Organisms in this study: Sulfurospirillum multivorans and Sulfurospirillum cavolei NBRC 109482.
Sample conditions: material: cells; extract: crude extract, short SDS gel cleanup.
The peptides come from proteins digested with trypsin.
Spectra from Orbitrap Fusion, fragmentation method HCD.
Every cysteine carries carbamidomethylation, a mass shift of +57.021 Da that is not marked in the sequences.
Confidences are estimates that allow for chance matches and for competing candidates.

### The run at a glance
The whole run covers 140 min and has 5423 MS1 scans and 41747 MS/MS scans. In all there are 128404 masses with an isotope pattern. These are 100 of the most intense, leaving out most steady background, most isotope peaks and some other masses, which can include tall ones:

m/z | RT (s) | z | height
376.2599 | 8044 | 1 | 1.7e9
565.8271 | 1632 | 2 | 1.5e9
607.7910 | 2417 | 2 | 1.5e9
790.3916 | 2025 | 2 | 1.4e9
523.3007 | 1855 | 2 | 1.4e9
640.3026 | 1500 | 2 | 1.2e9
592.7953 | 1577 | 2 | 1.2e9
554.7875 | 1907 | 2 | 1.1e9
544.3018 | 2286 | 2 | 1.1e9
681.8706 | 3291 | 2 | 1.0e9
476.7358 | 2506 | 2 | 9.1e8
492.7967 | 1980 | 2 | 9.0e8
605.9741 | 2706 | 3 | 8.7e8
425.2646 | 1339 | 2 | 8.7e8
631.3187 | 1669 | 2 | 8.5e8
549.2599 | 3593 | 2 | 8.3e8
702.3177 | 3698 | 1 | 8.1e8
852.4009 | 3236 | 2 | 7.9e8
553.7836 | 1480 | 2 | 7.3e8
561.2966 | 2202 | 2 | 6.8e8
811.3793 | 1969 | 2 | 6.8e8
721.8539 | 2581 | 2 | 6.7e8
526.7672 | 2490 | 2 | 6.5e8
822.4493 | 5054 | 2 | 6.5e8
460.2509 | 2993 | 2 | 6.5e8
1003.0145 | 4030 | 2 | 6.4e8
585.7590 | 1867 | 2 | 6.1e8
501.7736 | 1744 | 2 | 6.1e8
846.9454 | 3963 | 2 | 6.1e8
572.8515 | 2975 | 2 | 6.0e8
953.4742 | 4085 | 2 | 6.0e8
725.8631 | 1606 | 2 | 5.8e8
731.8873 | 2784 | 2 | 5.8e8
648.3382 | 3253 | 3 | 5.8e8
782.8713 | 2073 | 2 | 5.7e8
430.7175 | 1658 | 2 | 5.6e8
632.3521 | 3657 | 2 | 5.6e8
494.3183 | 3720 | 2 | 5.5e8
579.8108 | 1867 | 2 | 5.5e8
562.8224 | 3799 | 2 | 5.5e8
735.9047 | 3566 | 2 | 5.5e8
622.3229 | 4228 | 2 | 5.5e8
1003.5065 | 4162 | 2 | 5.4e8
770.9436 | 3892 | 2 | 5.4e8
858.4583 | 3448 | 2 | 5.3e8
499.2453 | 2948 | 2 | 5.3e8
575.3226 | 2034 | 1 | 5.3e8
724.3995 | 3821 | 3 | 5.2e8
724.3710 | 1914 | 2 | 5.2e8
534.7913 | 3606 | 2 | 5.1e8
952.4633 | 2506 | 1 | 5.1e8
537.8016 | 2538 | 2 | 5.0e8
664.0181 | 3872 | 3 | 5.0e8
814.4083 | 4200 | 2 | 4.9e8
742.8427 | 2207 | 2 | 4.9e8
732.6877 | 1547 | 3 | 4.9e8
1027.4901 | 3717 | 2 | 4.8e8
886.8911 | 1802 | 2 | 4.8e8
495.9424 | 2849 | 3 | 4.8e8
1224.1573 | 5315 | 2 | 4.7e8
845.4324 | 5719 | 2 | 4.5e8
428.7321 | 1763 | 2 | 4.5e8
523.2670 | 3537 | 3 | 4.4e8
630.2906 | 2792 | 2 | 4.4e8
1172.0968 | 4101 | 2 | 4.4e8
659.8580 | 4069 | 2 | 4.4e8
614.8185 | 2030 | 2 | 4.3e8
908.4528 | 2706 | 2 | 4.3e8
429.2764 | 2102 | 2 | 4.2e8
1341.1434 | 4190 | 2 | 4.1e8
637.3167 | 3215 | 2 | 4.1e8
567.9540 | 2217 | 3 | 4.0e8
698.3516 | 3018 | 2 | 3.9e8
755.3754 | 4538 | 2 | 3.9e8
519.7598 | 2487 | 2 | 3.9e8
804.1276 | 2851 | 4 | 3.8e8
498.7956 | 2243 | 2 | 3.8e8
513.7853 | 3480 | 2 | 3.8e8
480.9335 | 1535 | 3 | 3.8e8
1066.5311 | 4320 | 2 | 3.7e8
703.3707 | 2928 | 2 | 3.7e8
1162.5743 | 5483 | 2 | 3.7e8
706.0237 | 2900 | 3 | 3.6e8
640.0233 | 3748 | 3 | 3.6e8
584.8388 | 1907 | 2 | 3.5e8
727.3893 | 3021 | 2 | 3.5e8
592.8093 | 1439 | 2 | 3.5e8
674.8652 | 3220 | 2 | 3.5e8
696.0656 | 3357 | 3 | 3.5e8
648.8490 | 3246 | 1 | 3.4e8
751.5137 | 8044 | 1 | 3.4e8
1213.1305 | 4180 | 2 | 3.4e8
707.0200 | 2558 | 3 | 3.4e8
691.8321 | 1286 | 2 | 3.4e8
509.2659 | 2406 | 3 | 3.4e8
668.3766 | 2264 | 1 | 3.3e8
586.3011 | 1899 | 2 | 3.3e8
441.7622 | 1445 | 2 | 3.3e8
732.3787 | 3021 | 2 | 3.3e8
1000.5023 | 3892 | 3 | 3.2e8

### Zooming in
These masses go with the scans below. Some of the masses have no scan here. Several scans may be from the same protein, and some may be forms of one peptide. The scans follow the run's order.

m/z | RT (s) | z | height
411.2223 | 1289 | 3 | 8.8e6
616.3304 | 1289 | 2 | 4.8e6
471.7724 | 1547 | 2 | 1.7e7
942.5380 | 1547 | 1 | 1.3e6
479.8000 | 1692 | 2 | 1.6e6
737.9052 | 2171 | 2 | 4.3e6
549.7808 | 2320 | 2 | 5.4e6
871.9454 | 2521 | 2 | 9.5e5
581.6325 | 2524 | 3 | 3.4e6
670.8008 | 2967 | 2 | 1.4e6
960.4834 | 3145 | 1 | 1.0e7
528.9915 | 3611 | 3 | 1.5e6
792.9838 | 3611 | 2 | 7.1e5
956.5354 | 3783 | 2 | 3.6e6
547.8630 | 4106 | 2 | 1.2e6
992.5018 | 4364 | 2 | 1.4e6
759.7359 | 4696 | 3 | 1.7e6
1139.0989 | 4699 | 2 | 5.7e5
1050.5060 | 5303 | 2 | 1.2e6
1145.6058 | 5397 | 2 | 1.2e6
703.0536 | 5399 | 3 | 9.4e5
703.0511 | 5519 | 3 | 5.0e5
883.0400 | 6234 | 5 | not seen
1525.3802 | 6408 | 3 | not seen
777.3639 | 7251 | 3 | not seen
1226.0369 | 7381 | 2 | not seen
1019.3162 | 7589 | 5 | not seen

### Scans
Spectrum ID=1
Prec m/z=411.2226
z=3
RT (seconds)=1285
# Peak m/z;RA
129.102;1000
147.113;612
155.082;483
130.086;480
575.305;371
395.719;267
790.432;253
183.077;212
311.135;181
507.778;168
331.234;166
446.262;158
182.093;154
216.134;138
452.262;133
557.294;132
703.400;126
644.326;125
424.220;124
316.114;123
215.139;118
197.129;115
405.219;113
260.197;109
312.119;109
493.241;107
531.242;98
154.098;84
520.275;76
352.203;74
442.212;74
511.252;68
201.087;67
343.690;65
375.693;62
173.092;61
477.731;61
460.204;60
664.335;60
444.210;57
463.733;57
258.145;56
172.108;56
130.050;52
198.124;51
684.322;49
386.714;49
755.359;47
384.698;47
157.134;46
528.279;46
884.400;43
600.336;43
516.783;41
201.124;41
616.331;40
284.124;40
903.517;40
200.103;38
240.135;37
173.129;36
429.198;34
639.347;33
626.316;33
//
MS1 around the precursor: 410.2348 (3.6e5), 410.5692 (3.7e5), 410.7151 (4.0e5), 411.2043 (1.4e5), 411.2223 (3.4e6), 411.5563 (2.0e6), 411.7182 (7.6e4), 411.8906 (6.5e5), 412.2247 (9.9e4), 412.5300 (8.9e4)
Explained peaks: y1 = 147.113; y2 = 260.197; y3 = 331.234; y4 = 446.262; y5 = 575.305; y6 = 703.400; y6++ = 352.203; y7 = 790.432; y7++ = 395.719; y8 = 903.517; y8++ = 452.262; y9++ = 516.783; b2 = 200.103; y1-H2O = 129.102; y1-NH3 = 130.086; y5-H2O = 557.294; y6-NH3++ = 343.690; y7-H2O++ = 386.714; y9-H2O++ = 507.778; b2-H2O = 182.093; b2-NH3 = 183.077; b3-H2O = 311.135; b3-NH3 = 312.119; b4-H2O = 424.220; b5-H2O = 511.252; b6-H2O = 639.347; b7-H2O++ = 384.698; b8-NH3 = 884.400; b8-H2O++ = 442.212; b9-H2O++ = 477.731; a2 = 172.108; precursor-H2O+++ = 405.219; precursor++ = 616.331; int AE-CO = 173.092; int LS-CO = 173.129; int SK-H2O = 198.124; int AE = 201.087; int LS = 201.124; int SK = 216.134; int KE-H2O = 240.135; int KE = 258.145; int EDA = 316.114; int EDAI = 429.198; int KEDA = 444.210; int SKED = 460.204
Plausible peptides:
1) QAELSKEDAIK | confident

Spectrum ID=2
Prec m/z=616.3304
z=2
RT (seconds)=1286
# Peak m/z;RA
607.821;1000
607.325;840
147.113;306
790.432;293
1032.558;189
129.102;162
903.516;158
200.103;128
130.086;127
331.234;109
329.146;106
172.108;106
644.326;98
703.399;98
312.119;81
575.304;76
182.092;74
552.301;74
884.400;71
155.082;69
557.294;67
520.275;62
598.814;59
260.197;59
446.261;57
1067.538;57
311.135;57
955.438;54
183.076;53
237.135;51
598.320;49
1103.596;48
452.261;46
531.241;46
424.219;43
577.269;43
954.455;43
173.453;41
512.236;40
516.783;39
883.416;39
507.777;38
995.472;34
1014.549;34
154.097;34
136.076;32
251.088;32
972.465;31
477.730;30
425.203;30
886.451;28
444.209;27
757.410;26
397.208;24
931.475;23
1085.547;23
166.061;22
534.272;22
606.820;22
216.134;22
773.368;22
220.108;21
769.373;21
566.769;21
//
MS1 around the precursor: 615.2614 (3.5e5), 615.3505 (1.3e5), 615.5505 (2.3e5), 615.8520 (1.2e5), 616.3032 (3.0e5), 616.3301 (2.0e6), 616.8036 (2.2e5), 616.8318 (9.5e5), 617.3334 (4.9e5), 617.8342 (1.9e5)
The same neutral mass as scan 1, at another charge and at about the same time. Recurring here: scan 1's y3, y4, y5, y6, y7, y8, y8++ and y9++.
Explained peaks: y1 = 147.113; y2 = 260.197; y3 = 331.234; y4 = 446.261; y5 = 575.304; y6 = 703.399; y7 = 790.432; y8 = 903.516; y8++ = 452.261; y9 = 1032.558; y9++ = 516.783; y10 = 1103.596; y10++ = 552.301; b2 = 200.103; b3 = 329.146; b9 = 972.465; b10 = 1085.547; y1-H2O = 129.102; y1-NH3 = 130.086; y5-H2O = 557.294; y9-H2O = 1014.549; y9-H2O++ = 507.777; b2-H2O = 182.092; b2-NH3 = 183.076; b3-H2O = 311.135; b3-NH3 = 312.119; b4-H2O = 424.219; b4-NH3 = 425.203; b5-NH3 = 512.236; b7-NH3 = 769.373; b8-H2O = 883.416; b8-NH3 = 884.400; b9-H2O = 954.455; b9-NH3 = 955.438; b9-H2O++ = 477.730; b10-H2O = 1067.538; b10-H2O++ = 534.272; a2 = 172.108; precursor-H2O++ = 607.325; precursor-NH3++ = 607.821; int SK = 216.134; int KEDA = 444.209
Plausible peptides:
1) QAELSKEDAIK | confident

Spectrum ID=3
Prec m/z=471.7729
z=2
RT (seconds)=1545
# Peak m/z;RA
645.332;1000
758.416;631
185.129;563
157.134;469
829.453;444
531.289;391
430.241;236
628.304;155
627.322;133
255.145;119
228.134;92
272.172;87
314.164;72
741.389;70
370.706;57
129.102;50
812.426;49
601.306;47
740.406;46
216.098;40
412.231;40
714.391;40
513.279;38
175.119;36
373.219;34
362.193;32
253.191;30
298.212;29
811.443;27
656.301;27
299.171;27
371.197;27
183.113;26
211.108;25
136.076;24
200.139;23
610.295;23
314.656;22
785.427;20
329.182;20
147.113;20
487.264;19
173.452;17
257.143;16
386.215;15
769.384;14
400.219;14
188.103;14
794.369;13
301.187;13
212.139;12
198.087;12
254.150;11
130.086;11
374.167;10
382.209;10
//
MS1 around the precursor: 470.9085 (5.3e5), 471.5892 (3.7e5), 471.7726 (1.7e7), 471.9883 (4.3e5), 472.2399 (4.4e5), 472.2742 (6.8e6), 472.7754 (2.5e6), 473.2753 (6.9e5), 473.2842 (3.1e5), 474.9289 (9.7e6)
Explained peaks: y1 = 175.119; y2 = 272.172; y3 = 373.219; y4 = 430.241; y5 = 531.289; y6 = 645.332; y7 = 758.416; y8 = 829.453; b2 = 185.129; b3 = 298.212; y2-NH3 = 255.145; y4-H2O = 412.231; y5-H2O = 513.279; y5-H2O++ = 257.143; y6-H2O = 627.322; y6-NH3 = 628.304; y6-H2O++ = 314.164; y6-NH3++ = 314.656; y7-H2O = 740.406; y7-NH3 = 741.389; y7-H2O++ = 370.706; y7-NH3++ = 371.197; y8-H2O = 811.443; y8-NH3 = 812.426; a2 = 157.134; int NT-CO = 188.103; int NT-H2O = 198.087; int IN-CO = 200.139; int NT = 216.098; int IN = 228.134; int AIN = 299.171; int INT = 329.182; int NTGT = 374.167; int AINT = 400.219
Plausible peptides:
1) IAINTGTPR | confident

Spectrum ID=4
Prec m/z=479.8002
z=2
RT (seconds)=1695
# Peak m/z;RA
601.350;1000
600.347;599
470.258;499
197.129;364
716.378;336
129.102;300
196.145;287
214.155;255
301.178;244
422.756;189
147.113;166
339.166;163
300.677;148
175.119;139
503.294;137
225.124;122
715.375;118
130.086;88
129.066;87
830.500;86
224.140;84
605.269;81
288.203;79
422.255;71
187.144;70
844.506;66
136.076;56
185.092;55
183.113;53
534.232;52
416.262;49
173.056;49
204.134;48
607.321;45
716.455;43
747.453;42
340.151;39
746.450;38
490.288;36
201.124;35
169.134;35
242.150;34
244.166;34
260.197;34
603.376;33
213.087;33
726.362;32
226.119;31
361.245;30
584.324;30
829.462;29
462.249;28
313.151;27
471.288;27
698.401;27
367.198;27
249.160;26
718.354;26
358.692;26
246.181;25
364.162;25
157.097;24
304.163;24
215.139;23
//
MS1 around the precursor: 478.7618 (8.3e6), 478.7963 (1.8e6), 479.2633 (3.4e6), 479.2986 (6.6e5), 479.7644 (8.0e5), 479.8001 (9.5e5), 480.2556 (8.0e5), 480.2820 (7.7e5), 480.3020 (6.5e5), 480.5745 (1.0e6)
Explained peaks: no assignments
Plausible peptides: unknown

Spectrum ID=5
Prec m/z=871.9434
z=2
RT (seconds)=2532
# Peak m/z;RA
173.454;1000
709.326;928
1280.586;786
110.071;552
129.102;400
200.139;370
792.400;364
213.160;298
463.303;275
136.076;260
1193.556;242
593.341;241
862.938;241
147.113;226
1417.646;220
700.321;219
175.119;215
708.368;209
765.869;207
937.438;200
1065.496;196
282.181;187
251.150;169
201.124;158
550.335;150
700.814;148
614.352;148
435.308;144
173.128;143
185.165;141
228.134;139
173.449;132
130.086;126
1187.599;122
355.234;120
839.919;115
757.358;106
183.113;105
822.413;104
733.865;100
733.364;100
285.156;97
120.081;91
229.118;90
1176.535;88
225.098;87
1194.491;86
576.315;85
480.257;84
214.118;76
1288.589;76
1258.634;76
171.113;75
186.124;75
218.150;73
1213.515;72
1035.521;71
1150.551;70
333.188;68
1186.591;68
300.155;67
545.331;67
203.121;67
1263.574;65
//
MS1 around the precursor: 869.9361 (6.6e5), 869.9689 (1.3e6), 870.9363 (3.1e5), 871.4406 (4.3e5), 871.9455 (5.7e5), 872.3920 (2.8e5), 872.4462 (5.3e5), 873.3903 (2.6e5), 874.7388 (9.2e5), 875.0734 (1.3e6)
Explained peaks: y1 = 175.119; y3 = 333.188; y4 = 480.257; y5 = 593.341; y6 = 708.368; y8 = 937.438; y9 = 1065.496; y10 = 1193.556; y11 = 1280.586; y12 = 1417.646; y12++ = 709.326; y13++ = 765.869; y14++ = 822.413; b2 = 213.160; b4 = 463.303; b5 = 550.335; b9 = 1035.521; b10 = 1150.551; y5-NH3 = 576.315; y10-NH3 = 1176.535; y12-H2O++ = 700.321; y12-NH3++ = 700.814; y13-NH3++ = 757.358; a2 = 185.165; a4 = 435.308; precursor-H2O++ = 862.938; int DL-CO = 201.124; int HS = 225.098; int DL = 229.118; int IH = 251.150; imm. H = 110.071; imm. F = 120.081
Plausible peptides:
1) VLIHSQQNDDLFASR | confident

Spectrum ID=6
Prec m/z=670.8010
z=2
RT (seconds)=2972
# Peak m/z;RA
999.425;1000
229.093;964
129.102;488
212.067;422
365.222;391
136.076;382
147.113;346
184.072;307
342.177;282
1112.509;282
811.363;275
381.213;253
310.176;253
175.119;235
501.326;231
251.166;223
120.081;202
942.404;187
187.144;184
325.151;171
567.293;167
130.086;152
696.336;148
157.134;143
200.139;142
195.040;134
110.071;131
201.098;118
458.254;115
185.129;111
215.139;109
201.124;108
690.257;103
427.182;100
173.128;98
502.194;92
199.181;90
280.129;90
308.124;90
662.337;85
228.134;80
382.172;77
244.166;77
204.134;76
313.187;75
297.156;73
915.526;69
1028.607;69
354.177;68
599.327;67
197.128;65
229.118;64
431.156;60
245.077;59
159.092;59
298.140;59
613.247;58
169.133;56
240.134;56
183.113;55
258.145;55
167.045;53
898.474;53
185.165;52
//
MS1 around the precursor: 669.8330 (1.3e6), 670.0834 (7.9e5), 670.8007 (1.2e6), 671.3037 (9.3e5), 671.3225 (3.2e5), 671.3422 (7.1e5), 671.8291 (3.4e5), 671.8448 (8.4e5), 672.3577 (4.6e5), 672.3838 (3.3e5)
Explained peaks: y1 = 147.113; y2 = 310.176; y3 = 381.213; y4 = 567.293; y5 = 696.336; y6 = 811.363; y7 = 942.404; y8 = 999.425; y9 = 1112.509; b2 = 229.093; b3 = 342.177; y1-H2O = 129.102; y1-NH3 = 130.086; b2-NH3 = 212.067; b3-NH3 = 325.151; b4-NH3 = 382.172; a2 = 201.098; int NL-CO = 200.139; int NL = 228.134; int DE = 245.077; int DEW = 431.156; int DEWA = 502.194; imm. Y = 136.076; imm. W = 159.092
Plausible peptides:
1) NNLGMDEWAYK | confident

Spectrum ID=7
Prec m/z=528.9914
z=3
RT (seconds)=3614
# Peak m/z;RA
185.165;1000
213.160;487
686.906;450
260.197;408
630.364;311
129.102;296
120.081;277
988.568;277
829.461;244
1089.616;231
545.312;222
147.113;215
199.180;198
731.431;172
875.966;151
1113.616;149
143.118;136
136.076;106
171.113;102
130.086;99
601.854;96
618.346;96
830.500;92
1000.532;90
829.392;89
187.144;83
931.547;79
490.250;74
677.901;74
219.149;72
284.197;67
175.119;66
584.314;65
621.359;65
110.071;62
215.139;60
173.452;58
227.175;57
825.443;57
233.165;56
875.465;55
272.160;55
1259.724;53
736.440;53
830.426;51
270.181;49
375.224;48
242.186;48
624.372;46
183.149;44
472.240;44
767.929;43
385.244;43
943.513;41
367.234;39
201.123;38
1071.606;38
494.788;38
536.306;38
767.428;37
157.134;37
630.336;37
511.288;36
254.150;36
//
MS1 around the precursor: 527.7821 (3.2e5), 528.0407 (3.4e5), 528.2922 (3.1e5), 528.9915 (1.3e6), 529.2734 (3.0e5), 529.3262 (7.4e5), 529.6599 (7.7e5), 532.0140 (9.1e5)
Explained peaks: y1 = 147.113; y2 = 260.197; y3 = 375.224; y4 = 490.250; y5 = 618.346; y6 = 731.431; y7 = 830.500; y8 = 931.547; y9 = 988.568; y9++ = 494.788; y10 = 1089.616; y10++ = 545.312; y11++ = 601.854; y12 = 1259.724; y12++ = 630.364; y13++ = 686.906; y14++ = 736.440; b2 = 213.160; y1-H2O = 129.102; y1-NH3 = 130.086; y2-H2O = 242.186; y4-H2O = 472.240; y10-H2O = 1071.606; y10-H2O++ = 536.306; y12-H2O++ = 621.359; y13-H2O++ = 677.901; a2 = 185.165; int LG-CO = 143.118; int LG = 171.113; int LT-CO = 187.144; int TV = 201.123; int LT = 215.139; int GLT-H2O = 254.150; int VLG = 270.181; int GLT = 272.160; int LGL = 284.197; int LGLT = 385.244
Plausible peptides:
1) IVLGLTGTVLKDDLK | confident

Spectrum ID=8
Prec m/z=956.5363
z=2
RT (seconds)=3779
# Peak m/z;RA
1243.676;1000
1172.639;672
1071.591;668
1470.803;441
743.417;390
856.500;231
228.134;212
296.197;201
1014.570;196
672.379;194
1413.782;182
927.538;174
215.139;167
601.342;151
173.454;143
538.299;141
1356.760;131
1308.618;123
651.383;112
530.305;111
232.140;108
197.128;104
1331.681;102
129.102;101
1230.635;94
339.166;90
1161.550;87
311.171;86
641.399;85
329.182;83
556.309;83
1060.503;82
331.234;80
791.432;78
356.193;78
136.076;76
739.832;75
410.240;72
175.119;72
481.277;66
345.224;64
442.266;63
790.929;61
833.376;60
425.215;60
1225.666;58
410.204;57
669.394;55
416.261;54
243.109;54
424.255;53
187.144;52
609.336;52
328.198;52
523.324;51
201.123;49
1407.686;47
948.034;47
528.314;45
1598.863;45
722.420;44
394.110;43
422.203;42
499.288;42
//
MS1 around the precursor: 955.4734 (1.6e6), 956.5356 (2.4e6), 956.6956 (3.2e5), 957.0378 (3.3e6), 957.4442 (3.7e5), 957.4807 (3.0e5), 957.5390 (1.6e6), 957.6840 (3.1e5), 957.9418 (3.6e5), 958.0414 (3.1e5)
Explained peaks: y1 = 175.119; y2 = 232.140; y3 = 345.224; y4 = 416.261; y5 = 530.305; y6 = 601.342; y7 = 672.379; y8 = 743.417; y9 = 856.500; y10 = 927.538; y11 = 1014.570; y12 = 1071.591; y13 = 1172.639; y14 = 1243.676; y15 = 1356.760; y16 = 1413.782; y17 = 1470.803; y18 = 1598.863; b2 = 215.139; b4 = 442.266; b5 = 499.288; b6 = 556.309; b7 = 669.394; y3-NH3 = 328.198; y14-H2O = 1225.666; y18-H2O++ = 790.929; b2-H2O = 197.128; b3-H2O = 296.197; b4-H2O = 424.255; b5-H2O = 481.277; b6-H2O = 538.299; b7-H2O = 651.383; b8-H2O = 722.420; a2 = 187.144; a6 = 528.314; a7 = 641.399; int TV = 201.123; int VQ = 228.134; int QGG = 243.109; int TVQ-H2O = 311.171; int TVQ = 329.182; int QGGI = 356.193; y18-H2O++ isotope = 791.432
Plausible peptides:
1) LTVQGGIATGSAIAAANALGR | confident

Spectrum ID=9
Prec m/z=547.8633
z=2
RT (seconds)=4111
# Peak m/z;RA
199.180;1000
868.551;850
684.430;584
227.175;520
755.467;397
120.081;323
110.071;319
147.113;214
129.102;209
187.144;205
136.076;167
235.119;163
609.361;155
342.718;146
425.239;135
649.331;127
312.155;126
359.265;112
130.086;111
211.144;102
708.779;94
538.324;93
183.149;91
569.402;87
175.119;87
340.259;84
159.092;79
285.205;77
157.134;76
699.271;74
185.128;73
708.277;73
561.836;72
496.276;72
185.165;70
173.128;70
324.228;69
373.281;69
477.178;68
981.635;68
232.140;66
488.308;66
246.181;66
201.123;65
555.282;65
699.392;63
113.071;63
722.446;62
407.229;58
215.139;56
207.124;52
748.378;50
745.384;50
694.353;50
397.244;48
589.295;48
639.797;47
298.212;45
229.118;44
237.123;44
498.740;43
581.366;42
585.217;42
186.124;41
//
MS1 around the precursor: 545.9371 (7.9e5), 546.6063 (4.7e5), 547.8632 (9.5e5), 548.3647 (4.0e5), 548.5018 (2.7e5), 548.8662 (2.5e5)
Explained peaks: y1 = 147.113; y3 = 373.281; y4 = 488.308; y6 = 684.430; y6++ = 342.718; y7 = 755.467; y8 = 868.551; y9 = 981.635; b2 = 227.175; b3 = 340.259; b7 = 722.446; y1-H2O = 129.102; y1-NH3 = 130.086; a2 = 199.180; int IA-CO = 157.134; int IA = 185.128; int DL-CO = 201.123; int DL = 229.118; int IIA = 298.212; int PVD = 312.155; int PVDL = 425.239; int PVDLL = 538.324
Plausible peptides:
1) IIIAPVDLLK | confident

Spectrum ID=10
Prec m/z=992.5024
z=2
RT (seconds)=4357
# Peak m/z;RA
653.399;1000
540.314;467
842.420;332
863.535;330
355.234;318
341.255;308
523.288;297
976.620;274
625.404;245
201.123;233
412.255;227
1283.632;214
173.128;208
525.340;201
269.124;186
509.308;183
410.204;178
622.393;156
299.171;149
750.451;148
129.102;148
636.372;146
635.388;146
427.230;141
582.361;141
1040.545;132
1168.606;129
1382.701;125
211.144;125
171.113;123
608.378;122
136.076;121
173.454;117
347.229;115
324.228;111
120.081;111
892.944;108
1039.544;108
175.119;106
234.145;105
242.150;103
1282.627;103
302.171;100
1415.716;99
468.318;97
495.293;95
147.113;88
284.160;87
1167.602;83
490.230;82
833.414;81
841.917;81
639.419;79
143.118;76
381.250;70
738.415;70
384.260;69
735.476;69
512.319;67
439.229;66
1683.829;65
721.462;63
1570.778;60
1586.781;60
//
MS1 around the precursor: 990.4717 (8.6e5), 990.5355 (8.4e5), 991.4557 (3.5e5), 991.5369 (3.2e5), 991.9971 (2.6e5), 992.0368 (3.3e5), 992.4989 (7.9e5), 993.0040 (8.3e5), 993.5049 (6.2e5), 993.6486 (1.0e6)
Explained peaks: y1 = 175.119; y3 = 439.229; y6 = 738.415; y9 = 1039.544; y11 = 1167.602; y12 = 1282.627; b2 = 171.113; a2 = 143.118; imm. F = 120.081; imm. Y = 136.076; y9 isotope = 1040.545
Plausible peptides:
1) AVIDGFVDGASVDSIVYTR | probable

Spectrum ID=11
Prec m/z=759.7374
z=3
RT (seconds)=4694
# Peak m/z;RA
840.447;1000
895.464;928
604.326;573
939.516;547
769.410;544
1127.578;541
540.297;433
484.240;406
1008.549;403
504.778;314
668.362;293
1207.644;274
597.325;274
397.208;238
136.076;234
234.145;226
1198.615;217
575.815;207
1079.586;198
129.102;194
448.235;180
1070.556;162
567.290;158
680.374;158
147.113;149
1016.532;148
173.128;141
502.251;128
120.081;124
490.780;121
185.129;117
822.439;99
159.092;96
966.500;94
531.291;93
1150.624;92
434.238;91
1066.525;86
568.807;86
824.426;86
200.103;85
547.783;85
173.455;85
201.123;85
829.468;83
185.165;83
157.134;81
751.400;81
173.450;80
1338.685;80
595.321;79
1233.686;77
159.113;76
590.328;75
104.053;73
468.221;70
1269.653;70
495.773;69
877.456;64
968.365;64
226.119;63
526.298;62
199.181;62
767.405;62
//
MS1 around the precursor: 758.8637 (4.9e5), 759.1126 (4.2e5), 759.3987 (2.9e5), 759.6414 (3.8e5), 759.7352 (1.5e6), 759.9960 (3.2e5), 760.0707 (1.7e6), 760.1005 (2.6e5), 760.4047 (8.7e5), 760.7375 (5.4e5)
Explained peaks: y1 = 147.113; y2 = 234.145; y3 = 397.208; y4 = 484.240; y5 = 597.325; y6 = 668.362; y7 = 769.410; y8 = 840.447; y9 = 939.516; y10 = 1070.556; y11 = 1127.578; y12 = 1198.615; y13 = 1269.653; b5 = 468.221; b6 = 567.290; b7 = 680.374; b8 = 767.405; b9 = 824.426; b10 = 895.464; b10++ = 448.235; b11 = 1008.549; b11++ = 504.778; b12 = 1079.586; b12++ = 540.297; b13 = 1150.624; b13++ = 575.815; b14 = 1207.644; b14++ = 604.326; b15 = 1338.685; y1-H2O = 129.102; y7-H2O = 751.400; y8-H2O = 822.439; b10-H2O = 877.456; b11-H2O++ = 495.773; b12-H2O++ = 531.291; b14-H2O++ = 595.321; a2 = 159.113; int AL-CO = 157.134; int IS-CO = 173.128; int AL = 185.129; int AAG = 200.103; int IS = 201.123; imm. M = 104.053; imm. Y = 136.076
Plausible peptides:
1) SVSGHVISGALAAGMVATALSYSK | confident

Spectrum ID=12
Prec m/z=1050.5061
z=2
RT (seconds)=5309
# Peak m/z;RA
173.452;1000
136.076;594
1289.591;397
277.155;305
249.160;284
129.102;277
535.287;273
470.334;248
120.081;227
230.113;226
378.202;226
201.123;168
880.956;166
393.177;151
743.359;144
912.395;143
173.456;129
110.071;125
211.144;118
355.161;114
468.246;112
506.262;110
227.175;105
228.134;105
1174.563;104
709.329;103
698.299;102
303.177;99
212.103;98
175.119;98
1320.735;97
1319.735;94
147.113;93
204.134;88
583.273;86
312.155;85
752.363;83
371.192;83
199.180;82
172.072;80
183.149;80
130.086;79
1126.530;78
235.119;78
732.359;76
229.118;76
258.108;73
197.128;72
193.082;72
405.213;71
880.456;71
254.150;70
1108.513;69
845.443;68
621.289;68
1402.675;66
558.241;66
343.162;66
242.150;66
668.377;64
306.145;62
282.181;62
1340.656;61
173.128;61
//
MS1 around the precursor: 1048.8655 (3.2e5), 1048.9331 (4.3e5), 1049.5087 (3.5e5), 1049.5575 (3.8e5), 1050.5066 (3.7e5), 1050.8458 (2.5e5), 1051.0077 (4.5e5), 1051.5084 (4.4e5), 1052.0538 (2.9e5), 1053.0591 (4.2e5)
Explained peaks: y2 = 193.082; b2 = 277.155; b3 = 378.202; b6 = 732.359; b7 = 845.443; b10 = 1174.563; b11 = 1289.591; b12 = 1402.675; a2 = 249.160; int PEQ = 355.161; int EQI = 371.192; int TQY = 393.177; int QYL = 405.213; int PEQI = 468.246; int ITQY = 506.262; int PEQID = 583.273; int PEQIDD = 698.299; imm. Y = 136.076
Plausible peptides:
1) YLTPEQIDDVDITQYLSS | probable

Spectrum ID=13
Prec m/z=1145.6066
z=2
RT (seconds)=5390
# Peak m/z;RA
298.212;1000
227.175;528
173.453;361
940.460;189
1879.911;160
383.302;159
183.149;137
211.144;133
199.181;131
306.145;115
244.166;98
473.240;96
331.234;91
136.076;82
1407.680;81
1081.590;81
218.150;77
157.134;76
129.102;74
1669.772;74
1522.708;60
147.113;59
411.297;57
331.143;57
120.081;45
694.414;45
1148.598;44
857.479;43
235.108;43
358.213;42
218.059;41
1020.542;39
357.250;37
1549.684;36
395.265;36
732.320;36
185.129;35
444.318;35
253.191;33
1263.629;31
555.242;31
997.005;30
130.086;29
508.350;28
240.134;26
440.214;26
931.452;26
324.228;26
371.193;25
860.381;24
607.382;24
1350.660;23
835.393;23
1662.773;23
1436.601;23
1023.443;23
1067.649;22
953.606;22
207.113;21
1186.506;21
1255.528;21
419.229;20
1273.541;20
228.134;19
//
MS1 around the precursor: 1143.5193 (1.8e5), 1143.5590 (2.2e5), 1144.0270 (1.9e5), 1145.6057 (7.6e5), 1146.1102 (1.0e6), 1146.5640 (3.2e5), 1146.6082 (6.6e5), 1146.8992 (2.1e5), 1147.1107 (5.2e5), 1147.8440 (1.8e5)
Explained peaks: y1 = 147.113; y2 = 218.150; y3 = 331.234; y4 = 444.318; y5 = 607.382; y6 = 694.414; y7 = 857.479; y8 = 1020.542; y9 = 1148.598; y10 = 1263.629; y11 = 1350.660; y12 = 1407.680; y13 = 1522.708; y14 = 1669.772; y14++ = 835.393; y16 = 1879.911; y16++ = 940.460; y17++ = 997.005; b2 = 227.175; b3 = 298.212; b4 = 411.297; b5 = 508.350; y1-H2O = 129.102; y1-NH3 = 130.086; y16-H2O++ = 931.452; a2 = 199.181; a4 = 383.302; int LA-CO = 157.134; int IP-CO = 183.149; int LA = 185.129; int IP = 211.144; int IPI = 324.228; int PIF = 358.213; int LAIP = 395.265; int PIFD = 473.240; imm. F = 120.081; imm. Y = 136.076
Plausible peptides:
1) ILAIPIFDGSDQYYSYIIAK | confident

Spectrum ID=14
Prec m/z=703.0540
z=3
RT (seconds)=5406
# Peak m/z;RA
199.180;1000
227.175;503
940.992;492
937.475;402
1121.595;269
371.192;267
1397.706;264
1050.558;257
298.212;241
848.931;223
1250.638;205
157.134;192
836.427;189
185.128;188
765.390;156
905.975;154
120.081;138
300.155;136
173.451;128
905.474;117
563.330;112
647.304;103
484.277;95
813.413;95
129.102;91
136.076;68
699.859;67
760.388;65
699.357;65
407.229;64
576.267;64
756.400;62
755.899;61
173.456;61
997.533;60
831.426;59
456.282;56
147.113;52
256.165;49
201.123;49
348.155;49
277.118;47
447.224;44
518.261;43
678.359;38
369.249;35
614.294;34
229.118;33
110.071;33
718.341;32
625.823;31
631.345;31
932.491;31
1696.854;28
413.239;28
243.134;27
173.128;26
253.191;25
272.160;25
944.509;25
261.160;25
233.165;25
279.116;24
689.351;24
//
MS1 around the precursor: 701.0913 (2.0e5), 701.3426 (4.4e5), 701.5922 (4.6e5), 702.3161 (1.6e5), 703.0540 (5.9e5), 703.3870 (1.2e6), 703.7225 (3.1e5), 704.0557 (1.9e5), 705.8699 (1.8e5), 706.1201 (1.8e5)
Explained peaks: y1 = 147.113; y3 = 407.229; y4 = 563.330; y5 = 678.359; y6 = 765.390; y7 = 836.427; y8 = 937.475; y9 = 1050.558; y10 = 1121.595; y11 = 1250.638; y11++ = 625.823; y12 = 1397.706; y12++ = 699.357; y13++ = 755.899; y14++ = 813.413; y15 = 1696.854; y15++ = 848.931; y16++ = 905.474; y17++ = 940.992; y18++ = 997.533; b2 = 227.175; b3 = 298.212; y1-H2O = 129.102; a2 = 199.180; int IA-CO = 157.134; int IA = 185.128; int DI-CO = 201.123; int DI = 229.118; int IF-CO = 233.165; int AIA = 256.165; int IF = 261.160; int FE = 277.118; int IAD = 300.155; int FEA = 348.155; int IAIA = 369.249; int AIAD = 371.192; int IADI = 413.239; int ADIF = 447.224; imm. F = 120.081; imm. Y = 136.076; y12++ isotope = 699.859; y13++ isotope = 756.400; y16++ isotope = 905.975
Plausible peptides:
1) IIAIADIFEALTASDRPYK | probable

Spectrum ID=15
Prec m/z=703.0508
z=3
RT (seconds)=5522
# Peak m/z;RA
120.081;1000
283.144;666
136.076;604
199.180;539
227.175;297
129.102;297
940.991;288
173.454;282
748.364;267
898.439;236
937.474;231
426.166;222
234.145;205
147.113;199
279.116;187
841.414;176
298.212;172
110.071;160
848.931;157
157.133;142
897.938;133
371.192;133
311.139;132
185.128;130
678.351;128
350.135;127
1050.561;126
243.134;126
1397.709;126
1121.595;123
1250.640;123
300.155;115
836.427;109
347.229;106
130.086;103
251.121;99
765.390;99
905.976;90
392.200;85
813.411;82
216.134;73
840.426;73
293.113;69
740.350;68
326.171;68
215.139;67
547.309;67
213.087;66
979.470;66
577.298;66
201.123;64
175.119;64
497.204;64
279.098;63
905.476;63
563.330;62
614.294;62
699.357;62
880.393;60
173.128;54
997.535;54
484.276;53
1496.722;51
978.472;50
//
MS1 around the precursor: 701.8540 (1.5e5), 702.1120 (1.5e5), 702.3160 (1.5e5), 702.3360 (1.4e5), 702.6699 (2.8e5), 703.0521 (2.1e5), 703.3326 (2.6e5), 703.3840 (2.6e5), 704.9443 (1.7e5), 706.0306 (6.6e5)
The same precursor as scan 14, but 2 min later. The peaks in common include scan 14's y11, y12, y12++, y14++, y15++, y16++, y17++ and y18++.
Explained peaks: y1 = 147.113; y4 = 563.330; y5 = 678.351; y6 = 765.390; y7 = 836.427; y8 = 937.474; y9 = 1050.561; y10 = 1121.595; y11 = 1250.640; y12 = 1397.709; y12++ = 699.357; y14++ = 813.411; y15++ = 848.931; y16++ = 905.476; y17++ = 940.991; y18++ = 997.535; b2 = 227.175; b3 = 298.212; y1-H2O = 129.102; y1-NH3 = 130.086; y6-NH3 = 748.364; a2 = 199.180; int IA-CO = 157.133; int IA = 185.128; int LT = 215.139; int IAD = 300.155; int AIAD = 371.192; imm. F = 120.081; imm. Y = 136.076; y16++ isotope = 905.976
Plausible peptides:
1) IIAIADIFEALTASDRPYK | probable

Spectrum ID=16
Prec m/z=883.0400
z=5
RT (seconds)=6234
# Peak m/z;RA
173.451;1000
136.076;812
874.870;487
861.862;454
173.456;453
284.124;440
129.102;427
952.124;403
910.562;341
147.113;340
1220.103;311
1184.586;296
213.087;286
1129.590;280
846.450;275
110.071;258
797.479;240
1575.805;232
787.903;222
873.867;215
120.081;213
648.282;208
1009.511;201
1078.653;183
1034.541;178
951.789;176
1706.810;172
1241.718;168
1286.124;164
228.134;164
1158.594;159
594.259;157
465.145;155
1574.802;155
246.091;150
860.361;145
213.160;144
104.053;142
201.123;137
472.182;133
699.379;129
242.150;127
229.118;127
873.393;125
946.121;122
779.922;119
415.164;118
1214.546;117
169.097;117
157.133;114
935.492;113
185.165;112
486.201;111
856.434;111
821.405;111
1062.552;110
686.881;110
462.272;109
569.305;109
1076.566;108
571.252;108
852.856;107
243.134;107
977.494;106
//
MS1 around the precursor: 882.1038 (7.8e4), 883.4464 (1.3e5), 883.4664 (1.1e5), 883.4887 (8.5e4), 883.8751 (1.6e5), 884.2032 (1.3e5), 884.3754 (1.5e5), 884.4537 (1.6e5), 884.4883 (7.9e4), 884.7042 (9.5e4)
Explained peaks: no assignments
Plausible peptides: no confident match

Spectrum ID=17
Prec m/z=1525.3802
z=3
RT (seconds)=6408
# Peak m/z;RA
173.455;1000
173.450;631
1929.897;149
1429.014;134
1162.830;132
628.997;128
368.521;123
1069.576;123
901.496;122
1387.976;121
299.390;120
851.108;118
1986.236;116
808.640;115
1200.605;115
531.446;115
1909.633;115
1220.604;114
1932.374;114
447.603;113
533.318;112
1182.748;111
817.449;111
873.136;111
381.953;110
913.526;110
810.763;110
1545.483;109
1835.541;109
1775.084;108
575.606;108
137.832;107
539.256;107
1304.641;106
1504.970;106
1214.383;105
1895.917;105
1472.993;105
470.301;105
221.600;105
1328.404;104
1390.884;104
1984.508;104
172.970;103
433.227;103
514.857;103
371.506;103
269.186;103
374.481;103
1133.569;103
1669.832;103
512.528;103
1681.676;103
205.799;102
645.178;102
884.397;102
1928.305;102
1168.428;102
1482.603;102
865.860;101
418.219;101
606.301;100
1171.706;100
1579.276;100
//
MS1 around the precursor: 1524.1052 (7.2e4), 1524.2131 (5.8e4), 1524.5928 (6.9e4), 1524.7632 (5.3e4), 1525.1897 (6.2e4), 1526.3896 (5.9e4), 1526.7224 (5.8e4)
Explained peaks: no assignments
Plausible peptides: no confident match

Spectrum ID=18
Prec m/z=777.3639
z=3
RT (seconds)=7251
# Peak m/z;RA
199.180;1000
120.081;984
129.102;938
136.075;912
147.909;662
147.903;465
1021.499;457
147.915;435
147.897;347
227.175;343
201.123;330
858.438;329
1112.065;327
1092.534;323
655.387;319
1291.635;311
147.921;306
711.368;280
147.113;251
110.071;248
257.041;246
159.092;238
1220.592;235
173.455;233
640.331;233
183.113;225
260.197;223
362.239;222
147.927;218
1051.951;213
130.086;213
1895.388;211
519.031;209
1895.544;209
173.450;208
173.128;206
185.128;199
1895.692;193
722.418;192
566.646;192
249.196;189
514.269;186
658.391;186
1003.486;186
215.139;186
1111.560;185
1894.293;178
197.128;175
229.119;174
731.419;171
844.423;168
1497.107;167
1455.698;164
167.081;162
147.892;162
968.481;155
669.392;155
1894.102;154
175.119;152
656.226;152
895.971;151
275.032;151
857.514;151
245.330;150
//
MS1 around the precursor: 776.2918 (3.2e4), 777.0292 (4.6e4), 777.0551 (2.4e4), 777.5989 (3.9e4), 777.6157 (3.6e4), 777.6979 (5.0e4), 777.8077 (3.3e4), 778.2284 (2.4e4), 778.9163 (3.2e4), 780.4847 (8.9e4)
Explained peaks: no assignments
Plausible peptides: unassigned

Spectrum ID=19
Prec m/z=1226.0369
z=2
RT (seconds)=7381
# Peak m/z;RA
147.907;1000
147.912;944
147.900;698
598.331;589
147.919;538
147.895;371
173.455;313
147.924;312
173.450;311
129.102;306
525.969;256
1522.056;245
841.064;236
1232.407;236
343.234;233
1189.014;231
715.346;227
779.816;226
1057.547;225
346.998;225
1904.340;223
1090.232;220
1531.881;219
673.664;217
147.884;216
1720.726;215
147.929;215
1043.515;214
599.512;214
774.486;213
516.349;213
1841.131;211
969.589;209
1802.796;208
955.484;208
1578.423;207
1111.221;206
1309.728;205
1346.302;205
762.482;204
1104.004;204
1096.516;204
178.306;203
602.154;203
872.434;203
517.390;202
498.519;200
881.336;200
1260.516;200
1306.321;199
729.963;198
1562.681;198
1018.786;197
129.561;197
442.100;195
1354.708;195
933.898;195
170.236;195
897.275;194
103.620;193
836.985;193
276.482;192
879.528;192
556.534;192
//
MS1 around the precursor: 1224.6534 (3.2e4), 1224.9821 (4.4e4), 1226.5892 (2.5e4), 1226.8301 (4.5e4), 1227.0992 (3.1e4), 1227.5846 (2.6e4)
Explained peaks: no assignments
Plausible peptides: no peptide assigned

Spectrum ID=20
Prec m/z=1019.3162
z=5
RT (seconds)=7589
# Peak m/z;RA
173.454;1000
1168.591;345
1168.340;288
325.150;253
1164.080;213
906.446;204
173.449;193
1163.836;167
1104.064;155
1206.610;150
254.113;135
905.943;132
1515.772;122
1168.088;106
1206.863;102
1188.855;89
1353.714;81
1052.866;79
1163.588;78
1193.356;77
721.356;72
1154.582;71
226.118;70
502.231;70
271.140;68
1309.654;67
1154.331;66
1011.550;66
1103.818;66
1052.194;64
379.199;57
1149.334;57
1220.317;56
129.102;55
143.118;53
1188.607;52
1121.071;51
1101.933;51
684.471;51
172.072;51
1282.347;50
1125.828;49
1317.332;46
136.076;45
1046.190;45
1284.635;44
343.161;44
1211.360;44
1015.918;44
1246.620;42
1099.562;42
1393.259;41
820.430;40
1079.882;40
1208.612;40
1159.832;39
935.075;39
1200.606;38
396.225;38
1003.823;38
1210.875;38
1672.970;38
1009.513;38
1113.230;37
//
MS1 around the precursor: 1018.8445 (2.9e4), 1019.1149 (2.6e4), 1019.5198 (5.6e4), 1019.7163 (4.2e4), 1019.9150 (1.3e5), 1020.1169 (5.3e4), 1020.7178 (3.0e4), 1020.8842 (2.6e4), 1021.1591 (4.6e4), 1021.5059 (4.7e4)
Explained peaks: no assignments
Plausible peptides: no confident match

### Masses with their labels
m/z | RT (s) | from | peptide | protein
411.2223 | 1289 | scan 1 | QAELSKEDAIK | Uncharacterized protein (A0AA86ANY5)
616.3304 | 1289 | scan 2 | QAELSKEDAIK | Uncharacterized protein (A0AA86ANY5)
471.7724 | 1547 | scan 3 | IAINTGTPR | Uncharacterized protein (A0AA86ANY5)
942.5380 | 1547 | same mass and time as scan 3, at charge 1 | IAINTGTPR | Uncharacterized protein (A0AA86ANY5)
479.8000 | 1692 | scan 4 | unknown | -
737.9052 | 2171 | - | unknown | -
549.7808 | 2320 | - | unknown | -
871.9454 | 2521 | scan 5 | VLIHSQQNDDLFASR | HD-GYP domain-containing protein (A0AA86AP42)
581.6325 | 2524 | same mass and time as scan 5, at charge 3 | VLIHSQQNDDLFASR | HD-GYP domain-containing protein (A0AA86AP42)
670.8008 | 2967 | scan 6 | NNLGMDEWAYK | HD-GYP domain-containing protein (A0AA86AP42)
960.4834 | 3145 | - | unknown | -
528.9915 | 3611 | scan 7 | IVLGLTGTVLKDDLK | Periplasmic binding protein (A0AA86E0Z6)
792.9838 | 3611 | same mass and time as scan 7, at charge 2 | IVLGLTGTVLKDDLK | Periplasmic binding protein (A0AA86E0Z6)
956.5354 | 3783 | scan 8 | LTVQGGIATGSAIAAANALGR | Uncharacterized protein (A0AA86ANY5)
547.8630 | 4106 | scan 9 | IIIAPVDLLK | HD-GYP domain-containing protein (A0AA86AP42)
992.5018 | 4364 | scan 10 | AVIDGFVDGASVDSIVYTR | Periplasmic binding protein (A0AA86E0Z6)
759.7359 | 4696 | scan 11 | SVSGHVISGALAAGMVATALSYSK | Uncharacterized protein (A0AA86ANY5)
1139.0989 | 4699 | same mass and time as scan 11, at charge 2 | SVSGHVISGALAAGMVATALSYSK | Uncharacterized protein (A0AA86ANY5)
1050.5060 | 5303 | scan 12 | YLTPEQIDDVDITQYLSS | HD-GYP domain-containing protein (A0AA86AP42)
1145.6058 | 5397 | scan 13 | ILAIPIFDGSDQYYSYIIAK | Periplasmic binding protein (A0AA86E0Z6)
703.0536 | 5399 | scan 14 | IIAIADIFEALTASDRPYK | HD-GYP domain-containing protein (A0AA86AP42)
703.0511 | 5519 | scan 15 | IIAIADIFEALTASDRPYK | HD-GYP domain-containing protein (A0AA86AP42)
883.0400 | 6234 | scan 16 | unknown | -
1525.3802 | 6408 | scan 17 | unknown | -
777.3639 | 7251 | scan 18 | unknown | -
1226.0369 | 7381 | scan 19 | unknown | -
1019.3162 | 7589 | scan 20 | unknown | -

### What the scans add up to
- Scans 1, 2, 3, 8 and 11: 4 peptides of Uncharacterized protein (SMUL_2750, A0AA86ANY5). These scans cover residues 5-37, 40-50 and 55-75 of its 119 residues.
- Scans 5, 6, 9, 12, 14 and 15: 5 peptides of HD-GYP domain-containing protein (SMUL_2037, A0AA86AP42). These scans cover residues 72-86, 133-143, 346-355, 713-731 and 773-790 of its 790 residues.
- Scans 7, 10 and 13: 3 peptides of Periplasmic binding protein (SMUL_3144, A0AA86E0Z6). These scans cover residues 33-47, 106-125 and 185-203 of its 290 residues.